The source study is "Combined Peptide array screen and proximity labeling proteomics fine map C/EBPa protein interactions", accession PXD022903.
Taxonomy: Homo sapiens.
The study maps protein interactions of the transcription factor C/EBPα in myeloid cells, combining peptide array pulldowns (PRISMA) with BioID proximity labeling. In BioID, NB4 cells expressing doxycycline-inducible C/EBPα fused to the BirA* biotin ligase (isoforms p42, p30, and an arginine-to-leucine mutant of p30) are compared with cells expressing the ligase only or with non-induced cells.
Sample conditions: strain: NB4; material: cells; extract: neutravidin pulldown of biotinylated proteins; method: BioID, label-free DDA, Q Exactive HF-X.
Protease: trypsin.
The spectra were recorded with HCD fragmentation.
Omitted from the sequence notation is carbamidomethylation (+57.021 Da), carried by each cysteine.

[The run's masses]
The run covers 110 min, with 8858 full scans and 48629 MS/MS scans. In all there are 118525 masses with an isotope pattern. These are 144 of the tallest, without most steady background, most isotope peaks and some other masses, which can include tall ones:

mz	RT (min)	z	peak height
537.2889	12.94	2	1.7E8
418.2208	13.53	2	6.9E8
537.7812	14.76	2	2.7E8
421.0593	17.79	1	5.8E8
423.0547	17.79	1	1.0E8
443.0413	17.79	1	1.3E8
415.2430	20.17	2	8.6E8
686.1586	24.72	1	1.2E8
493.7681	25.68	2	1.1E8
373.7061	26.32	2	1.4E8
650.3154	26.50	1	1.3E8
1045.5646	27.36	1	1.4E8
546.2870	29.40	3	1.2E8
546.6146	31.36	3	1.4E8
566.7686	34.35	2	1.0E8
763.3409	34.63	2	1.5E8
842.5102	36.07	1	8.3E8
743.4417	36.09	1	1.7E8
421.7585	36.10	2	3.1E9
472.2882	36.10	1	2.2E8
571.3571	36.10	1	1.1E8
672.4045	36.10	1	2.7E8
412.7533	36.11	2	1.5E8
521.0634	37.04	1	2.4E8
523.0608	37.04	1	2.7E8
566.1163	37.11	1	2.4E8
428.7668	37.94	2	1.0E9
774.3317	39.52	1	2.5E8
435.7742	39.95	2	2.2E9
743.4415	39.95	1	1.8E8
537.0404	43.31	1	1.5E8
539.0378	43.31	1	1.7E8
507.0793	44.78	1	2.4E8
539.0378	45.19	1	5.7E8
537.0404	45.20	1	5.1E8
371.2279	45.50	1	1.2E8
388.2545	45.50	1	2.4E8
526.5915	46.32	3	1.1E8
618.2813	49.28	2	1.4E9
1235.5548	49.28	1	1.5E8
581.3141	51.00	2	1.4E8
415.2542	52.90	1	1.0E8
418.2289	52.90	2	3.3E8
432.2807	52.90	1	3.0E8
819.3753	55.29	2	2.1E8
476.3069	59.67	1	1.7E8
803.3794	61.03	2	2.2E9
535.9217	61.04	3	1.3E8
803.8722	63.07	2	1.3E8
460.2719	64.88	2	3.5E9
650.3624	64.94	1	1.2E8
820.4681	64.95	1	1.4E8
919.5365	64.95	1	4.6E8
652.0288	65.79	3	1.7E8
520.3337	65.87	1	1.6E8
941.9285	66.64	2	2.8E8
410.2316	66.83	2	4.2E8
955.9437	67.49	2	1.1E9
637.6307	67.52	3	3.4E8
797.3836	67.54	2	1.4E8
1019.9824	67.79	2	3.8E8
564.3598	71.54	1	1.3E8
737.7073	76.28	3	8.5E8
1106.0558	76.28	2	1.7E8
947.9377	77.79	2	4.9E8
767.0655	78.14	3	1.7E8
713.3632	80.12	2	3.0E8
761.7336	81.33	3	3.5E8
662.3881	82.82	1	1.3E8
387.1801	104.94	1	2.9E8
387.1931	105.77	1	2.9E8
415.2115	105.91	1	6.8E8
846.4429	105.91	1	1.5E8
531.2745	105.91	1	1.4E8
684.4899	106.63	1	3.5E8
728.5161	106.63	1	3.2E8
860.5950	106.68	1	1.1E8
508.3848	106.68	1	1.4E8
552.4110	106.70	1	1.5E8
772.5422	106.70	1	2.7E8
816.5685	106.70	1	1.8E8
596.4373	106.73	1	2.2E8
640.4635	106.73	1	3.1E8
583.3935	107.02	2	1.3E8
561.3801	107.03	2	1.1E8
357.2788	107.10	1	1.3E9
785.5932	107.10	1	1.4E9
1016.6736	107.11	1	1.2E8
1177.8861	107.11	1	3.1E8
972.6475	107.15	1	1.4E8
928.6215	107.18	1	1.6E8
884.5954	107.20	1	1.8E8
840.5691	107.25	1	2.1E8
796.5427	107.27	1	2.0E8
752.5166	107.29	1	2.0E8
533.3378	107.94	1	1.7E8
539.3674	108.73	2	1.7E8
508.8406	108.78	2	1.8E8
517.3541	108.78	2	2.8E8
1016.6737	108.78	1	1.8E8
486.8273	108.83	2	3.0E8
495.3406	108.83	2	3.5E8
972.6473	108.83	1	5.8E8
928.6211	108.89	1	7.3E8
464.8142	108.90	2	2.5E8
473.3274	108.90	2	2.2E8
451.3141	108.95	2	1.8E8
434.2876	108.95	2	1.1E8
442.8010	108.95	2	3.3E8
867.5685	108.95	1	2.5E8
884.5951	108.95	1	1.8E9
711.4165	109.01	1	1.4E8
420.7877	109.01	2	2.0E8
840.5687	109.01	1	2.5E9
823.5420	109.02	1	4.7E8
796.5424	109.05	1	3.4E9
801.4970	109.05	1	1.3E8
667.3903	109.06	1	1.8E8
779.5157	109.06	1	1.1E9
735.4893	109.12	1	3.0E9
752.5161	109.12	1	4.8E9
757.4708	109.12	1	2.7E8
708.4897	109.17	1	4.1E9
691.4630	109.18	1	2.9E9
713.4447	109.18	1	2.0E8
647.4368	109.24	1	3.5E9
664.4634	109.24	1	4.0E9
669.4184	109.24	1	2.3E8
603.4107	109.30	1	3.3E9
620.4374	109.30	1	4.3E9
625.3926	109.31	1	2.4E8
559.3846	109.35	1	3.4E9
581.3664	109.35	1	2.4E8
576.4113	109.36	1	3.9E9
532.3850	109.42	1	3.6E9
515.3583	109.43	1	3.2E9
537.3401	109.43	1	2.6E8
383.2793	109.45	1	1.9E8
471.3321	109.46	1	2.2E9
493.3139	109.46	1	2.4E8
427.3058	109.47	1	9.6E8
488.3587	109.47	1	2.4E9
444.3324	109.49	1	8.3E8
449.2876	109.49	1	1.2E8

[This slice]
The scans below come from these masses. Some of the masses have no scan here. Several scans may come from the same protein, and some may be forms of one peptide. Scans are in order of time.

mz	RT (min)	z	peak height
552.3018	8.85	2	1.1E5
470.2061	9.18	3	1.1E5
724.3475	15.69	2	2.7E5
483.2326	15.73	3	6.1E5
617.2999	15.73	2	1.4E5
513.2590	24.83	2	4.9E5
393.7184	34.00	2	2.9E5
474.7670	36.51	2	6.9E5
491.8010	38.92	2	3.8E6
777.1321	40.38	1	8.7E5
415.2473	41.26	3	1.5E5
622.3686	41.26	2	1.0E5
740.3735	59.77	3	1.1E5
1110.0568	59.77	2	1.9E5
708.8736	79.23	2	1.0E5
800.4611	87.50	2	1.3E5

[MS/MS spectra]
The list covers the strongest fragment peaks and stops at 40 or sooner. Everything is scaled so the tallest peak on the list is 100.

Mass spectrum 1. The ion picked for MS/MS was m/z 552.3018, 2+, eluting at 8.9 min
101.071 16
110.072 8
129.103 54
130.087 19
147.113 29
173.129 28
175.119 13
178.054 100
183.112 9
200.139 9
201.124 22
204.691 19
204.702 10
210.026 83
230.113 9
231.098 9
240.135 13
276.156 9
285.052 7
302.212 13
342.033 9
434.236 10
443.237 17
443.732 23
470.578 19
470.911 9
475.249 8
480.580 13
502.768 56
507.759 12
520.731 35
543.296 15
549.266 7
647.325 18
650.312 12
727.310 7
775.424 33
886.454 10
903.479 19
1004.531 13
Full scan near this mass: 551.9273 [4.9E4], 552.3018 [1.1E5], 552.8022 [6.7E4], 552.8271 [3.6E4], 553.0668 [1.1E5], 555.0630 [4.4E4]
Identified fragments: {"imm. Q": 101.07, "y1-H2O": 129.10, "y1-NH3": 130.09, "y1": 147.11, "a2": 173.13, "b2-H2O": 183.11, "b2": 201.12, "y2": 276.16, "y7-H2O++": 443.24, "y7-NH3++": 443.73, "y8++": 502.77, "parent-H2O++": 543.30, "y5": 647.33, "y6": 775.42, "y7-NH3": 886.45, "y7": 903.48, "y8": 1004.53}
Suggested sequence: VTQKEELEK (99%)

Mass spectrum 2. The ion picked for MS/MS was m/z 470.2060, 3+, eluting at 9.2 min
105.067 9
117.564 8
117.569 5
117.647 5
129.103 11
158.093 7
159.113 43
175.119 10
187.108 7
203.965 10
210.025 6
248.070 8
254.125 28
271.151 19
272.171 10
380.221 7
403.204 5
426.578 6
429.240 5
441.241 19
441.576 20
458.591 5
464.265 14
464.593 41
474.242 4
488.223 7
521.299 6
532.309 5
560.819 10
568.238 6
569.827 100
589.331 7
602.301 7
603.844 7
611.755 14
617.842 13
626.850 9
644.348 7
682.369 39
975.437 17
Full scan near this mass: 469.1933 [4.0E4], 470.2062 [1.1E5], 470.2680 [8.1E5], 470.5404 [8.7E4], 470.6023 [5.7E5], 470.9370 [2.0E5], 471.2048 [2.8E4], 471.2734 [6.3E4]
Identified fragments: {"y1-NH3": 158.09, "a2": 159.11, "y1": 175.12, "b2": 187.11, "y2": 272.17, "y8++": 488.22, "y9++": 568.24, "y10++": 611.76, "y8": 975.44}
Suggested sequence: SVSCSDEDEKPR (99%)

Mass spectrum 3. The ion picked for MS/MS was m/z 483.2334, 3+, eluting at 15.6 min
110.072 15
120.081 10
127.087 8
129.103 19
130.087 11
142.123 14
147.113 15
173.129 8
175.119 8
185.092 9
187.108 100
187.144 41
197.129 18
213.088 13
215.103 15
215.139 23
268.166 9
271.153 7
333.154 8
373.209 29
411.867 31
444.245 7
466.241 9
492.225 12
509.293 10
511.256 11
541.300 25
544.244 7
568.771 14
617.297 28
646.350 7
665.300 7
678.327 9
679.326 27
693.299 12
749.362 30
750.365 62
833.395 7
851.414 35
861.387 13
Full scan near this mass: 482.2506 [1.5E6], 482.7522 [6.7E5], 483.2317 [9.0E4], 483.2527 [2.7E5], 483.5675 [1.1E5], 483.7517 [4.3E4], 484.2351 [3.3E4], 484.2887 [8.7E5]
Identified fragments: {"imm. H": 110.07, "y1-H2O": 129.10, "y1-NH3": 130.09, "y1": 147.11, "y3++": 187.11, "b2": 215.10, "y5++": 271.15, "y3": 373.21, "y11+++": 411.87, "y4": 444.25, "y9++": 511.26, "y5": 541.30, "y10++": 568.77, "y11++": 617.30, "int(PDSQQH)": 693.30}
Suggested sequence: DVPDSQQHPAPEK (99%)

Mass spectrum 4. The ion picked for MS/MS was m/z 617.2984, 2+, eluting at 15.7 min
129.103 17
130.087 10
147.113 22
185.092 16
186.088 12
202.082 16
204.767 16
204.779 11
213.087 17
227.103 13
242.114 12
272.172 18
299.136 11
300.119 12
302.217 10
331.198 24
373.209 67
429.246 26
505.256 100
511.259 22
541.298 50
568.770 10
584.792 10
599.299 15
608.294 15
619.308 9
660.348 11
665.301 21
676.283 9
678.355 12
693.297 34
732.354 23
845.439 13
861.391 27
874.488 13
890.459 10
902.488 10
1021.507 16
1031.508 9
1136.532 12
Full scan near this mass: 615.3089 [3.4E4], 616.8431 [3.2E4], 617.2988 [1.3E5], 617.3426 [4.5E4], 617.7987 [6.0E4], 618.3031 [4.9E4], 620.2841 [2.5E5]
Relative to scan 3, the neutral mass is about 214.10 Da lighter. The two peak together, so the shorter may have broken off the longer in the ion source. Shared peaks include scan 3's y1, y3, y5, y9++ and y10++.
Identified fragments: {"y1-H2O": 129.10, "y1-NH3": 130.09, "y1": 147.11, "a2": 185.09, "b2": 213.09, "int(PE)": 227.10, "b3": 300.12, "y3": 373.21, "y9++": 511.26, "y5": 541.30, "y10++": 568.77, "parent-H2O++": 608.29, "y6-H2O": 660.35, "a6": 665.30, "y6": 678.36, "b6": 693.30, "b8": 861.39, "y9": 1021.51, "y10": 1136.53}
Suggested sequence: PDSQQHPAPEK (99%)

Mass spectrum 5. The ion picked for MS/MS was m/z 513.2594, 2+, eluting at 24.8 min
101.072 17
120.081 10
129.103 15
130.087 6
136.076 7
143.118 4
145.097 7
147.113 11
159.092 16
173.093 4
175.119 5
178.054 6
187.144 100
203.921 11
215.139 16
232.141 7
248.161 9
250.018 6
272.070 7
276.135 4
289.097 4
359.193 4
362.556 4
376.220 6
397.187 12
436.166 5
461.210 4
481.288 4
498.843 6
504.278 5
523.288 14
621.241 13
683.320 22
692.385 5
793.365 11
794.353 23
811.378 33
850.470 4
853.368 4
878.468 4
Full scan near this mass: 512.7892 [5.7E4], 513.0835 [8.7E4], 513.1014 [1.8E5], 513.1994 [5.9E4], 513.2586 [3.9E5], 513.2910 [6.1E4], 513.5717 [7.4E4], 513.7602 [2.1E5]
Identified fragments: {"imm. Q": 101.07, "imm. F": 120.08, "y1-H2O": 129.10, "y1-NH3": 130.09, "y1": 147.11, "a2": 187.14, "b2": 215.14, "y2": 248.16, "int(FQ)": 276.14, "int(QC)": 289.10, "y3-NH3": 359.19, "y3": 376.22, "y6-H2O++": 397.19, "int(QCF)": 436.17, "y4": 523.29, "y5": 683.32, "y6-H2O": 793.37, "y6-NH3": 794.35, "y6": 811.38}
Suggested sequence: TLQCFQTK (99%)

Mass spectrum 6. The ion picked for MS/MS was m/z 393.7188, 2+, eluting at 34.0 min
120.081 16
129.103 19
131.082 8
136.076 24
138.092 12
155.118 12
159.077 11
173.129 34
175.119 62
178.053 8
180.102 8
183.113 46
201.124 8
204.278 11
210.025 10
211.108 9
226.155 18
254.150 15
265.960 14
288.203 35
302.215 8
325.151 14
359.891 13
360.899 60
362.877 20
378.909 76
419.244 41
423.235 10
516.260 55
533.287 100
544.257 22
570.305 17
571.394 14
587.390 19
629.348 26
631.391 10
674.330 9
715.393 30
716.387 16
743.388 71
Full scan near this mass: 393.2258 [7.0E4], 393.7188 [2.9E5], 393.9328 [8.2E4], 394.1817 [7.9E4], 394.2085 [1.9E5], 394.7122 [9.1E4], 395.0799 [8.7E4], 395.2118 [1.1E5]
Identified fragments: {"y1": 175.12, "a3": 226.16, "b3": 254.15, "y2": 288.20, "y3": 419.24, "y4-NH3": 516.26, "y4": 533.29, "y5-NH3": 629.35, "y6": 715.39}
Suggested sequence: AS[-18.0106]INMLR (85%)

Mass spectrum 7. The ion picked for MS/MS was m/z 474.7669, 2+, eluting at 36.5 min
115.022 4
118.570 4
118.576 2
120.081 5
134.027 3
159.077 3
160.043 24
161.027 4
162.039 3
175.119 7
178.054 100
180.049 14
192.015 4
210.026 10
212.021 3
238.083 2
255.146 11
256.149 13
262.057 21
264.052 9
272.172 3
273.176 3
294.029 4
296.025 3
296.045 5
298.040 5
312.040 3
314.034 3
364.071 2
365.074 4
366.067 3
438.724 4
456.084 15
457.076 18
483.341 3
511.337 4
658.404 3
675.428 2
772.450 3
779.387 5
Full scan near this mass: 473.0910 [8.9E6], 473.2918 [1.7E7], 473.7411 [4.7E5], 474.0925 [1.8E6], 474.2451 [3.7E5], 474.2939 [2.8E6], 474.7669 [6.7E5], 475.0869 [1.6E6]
Identified fragments: {"imm. F": 120.08, "y2-H2O": 159.08, "a4": 483.34, "b4": 511.34, "b5": 658.40, "b6": 772.45}
Suggested sequence: LRQIFNGT (60%)

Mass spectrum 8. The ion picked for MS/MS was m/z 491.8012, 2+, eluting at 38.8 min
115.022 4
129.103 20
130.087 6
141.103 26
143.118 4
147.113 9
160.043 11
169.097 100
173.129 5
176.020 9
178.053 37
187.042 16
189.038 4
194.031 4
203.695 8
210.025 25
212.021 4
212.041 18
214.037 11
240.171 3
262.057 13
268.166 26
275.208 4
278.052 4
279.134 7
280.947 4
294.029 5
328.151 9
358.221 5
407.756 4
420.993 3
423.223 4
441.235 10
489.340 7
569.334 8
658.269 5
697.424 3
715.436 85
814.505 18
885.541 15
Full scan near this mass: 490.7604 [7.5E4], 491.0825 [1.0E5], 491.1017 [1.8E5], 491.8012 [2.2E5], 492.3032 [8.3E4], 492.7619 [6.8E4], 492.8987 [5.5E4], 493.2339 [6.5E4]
Identified fragments: {"y1-H2O": 129.10, "y1-NH3": 130.09, "a2": 141.10, "y1": 147.11, "b2": 169.10, "a3": 240.17, "b3": 268.17, "y2": 275.21, "int(PET)": 328.15, "y6++": 358.22, "y7++": 407.76, "int(PETL)": 441.24, "y4": 489.34, "int(PETLK)": 569.33, "y6-H2O": 697.42, "y6": 715.44, "y7": 814.51, "y8": 885.54}
Suggested sequence: PAVPETLKK (99%)

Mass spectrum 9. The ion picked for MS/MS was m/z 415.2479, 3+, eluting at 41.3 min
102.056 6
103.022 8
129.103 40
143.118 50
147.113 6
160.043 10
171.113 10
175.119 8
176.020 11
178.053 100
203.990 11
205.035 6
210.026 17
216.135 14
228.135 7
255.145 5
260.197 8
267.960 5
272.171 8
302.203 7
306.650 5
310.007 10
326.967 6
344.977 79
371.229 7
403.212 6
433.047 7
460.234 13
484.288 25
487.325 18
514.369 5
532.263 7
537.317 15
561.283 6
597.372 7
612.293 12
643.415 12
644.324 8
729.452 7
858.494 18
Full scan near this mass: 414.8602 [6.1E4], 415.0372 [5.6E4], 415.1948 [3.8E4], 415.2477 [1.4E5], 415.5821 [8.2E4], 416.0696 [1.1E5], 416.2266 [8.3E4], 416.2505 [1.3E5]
Identified fragments: {"imm. E": 102.06, "y1-H2O": 129.10, "a2": 143.12, "y1": 147.11, "b2": 171.11, "y2": 260.20, "y3-NH3": 371.23, "y4": 487.33, "y9++": 537.32, "b6": 644.32, "y6": 729.45, "y7": 858.49}
Suggested sequence: GLSKEEIVQLK (99%)
Probable second peptide in the scan: VRVELSTGMPR [z=3] - y1 175.12, y2 272.17, y3 403.21, y4 460.23, b4 484.29, y5 561.28, b5 597.37

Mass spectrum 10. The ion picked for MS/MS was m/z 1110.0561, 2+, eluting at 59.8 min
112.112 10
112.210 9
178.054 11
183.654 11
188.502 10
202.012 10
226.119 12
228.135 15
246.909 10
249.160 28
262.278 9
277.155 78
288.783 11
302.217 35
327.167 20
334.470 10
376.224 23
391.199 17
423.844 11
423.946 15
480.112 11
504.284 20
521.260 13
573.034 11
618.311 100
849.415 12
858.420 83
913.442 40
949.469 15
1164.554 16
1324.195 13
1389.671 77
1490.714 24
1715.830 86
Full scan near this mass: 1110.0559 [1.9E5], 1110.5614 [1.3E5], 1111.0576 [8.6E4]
Identified fragments: {"int(QP)": 226.12, "int(VQ)": 228.14, "a2": 249.16, "b2": 277.16, "int(PQT)": 327.17, "b3": 376.22, "int(YVQ)": 391.20, "b4": 504.28, "y5": 521.26, "y6": 618.31, "y16-H2O++": 849.42, "y16++": 858.42, "y17-H2O++": 913.44, "y9": 949.47, "y11": 1164.55, "y13": 1389.67, "y14": 1490.71, "y16": 1715.83}
Suggested sequence: IYVQPQTPQSQMSLPASSEK (90%)

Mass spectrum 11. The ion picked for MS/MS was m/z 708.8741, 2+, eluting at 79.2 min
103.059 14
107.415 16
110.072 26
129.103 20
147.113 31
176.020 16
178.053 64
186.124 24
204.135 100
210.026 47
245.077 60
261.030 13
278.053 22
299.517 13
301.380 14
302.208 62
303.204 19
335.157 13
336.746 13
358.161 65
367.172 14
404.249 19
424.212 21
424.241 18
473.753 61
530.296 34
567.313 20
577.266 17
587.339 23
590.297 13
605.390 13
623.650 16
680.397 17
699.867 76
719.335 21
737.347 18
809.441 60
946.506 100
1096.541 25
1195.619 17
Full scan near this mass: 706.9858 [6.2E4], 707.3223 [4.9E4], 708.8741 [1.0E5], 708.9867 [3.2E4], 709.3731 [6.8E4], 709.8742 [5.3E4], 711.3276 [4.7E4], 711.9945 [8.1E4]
Identified fragments: {"imm. H": 110.07, "y1-H2O": 129.10, "y1": 147.11, "y2-H2O": 186.12, "y2": 204.14, "b2": 245.08, "y3": 303.20, "b3": 358.16, "y4": 404.25, "y8++": 473.75, "y9++": 530.30, "y5": 567.31, "b5-H2O": 590.30, "y6": 680.40, "parent-H2O++": 699.87, "b6-H2O": 719.34, "b6": 737.35, "y7": 809.44, "y8": 946.51, "b9-H2O": 1096.54}
Suggested sequence: EDLIHEIYTVGK (99%)

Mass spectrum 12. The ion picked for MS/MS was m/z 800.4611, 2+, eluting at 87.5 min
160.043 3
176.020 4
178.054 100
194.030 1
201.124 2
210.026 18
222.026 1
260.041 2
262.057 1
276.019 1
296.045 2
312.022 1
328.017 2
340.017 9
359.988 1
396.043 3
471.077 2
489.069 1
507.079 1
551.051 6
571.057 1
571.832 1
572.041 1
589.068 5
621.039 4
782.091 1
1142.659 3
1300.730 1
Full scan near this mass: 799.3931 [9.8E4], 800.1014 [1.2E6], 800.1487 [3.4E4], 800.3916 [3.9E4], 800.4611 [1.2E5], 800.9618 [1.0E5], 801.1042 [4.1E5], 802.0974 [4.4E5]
Identified fragments: {"b2": 201.12, "y10++": 571.83, "y10": 1142.66, "y12": 1300.73}
Suggested sequence: SLVSAPTQILAQFPK (60%)

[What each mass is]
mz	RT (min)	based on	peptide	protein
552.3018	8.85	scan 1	VTQKEELEK	MAFG
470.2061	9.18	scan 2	SVSCSDEDEKPR	EMSY
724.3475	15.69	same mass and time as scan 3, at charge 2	DVPDSQQHPAPEK	BRD4
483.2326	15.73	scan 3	DVPDSQQHPAPEK	BRD4
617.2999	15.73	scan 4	PDSQQHPAPEK	BRD4
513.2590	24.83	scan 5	TLQCFQTK	EMSY
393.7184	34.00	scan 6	AS[-18.0106]INMLR	RPL7
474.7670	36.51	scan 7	LRQIFNGT (uncertain)	RPL7, if the peptide is right
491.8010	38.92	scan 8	PAVPETLKK	RPL7
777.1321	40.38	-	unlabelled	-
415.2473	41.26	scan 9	GLSKEEIVQLK	MAFG
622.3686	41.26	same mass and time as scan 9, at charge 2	GLSKEEIVQLK	MAFG
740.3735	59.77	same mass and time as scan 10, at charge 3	IYVQPQTPQSQMSLPASSEK	EMSY
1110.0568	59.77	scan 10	IYVQPQTPQSQMSLPASSEK	EMSY
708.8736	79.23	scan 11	EDLIHEIYTVGK	RPL7
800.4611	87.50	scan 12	SLVSAPTQILAQFPK (uncertain)	EMSY, if the peptide is right

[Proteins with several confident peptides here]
- Scans 1 and 9: 2 peptides of Transcription factor MafG (MAFG, O15525). These scans cover residues 43-53 and 73-81 of its 162 residues.
- Scans 2, 5 and 10: 3 peptides of BRCA2-interacting transcriptional repressor EMSY (EMSY, Q7Z589). These scans cover residues 191-202, 968-975 and 1067-1086 of its 1322 residues. Scan 12 may belong here too.
- Scans 3 and 4: 2 peptides of Bromodomain-containing protein 4 (BRD4, O60885). These scans cover residues 334-346 of its 1362 residues.
- Scans 6, 8 and 11: 3 peptides of Large ribosomal subunit protein uL30 (RPL7, P18124). These scans cover residues 12-20, 128-134 and 188-199 of its 248 residues. Scan 7 may belong here too.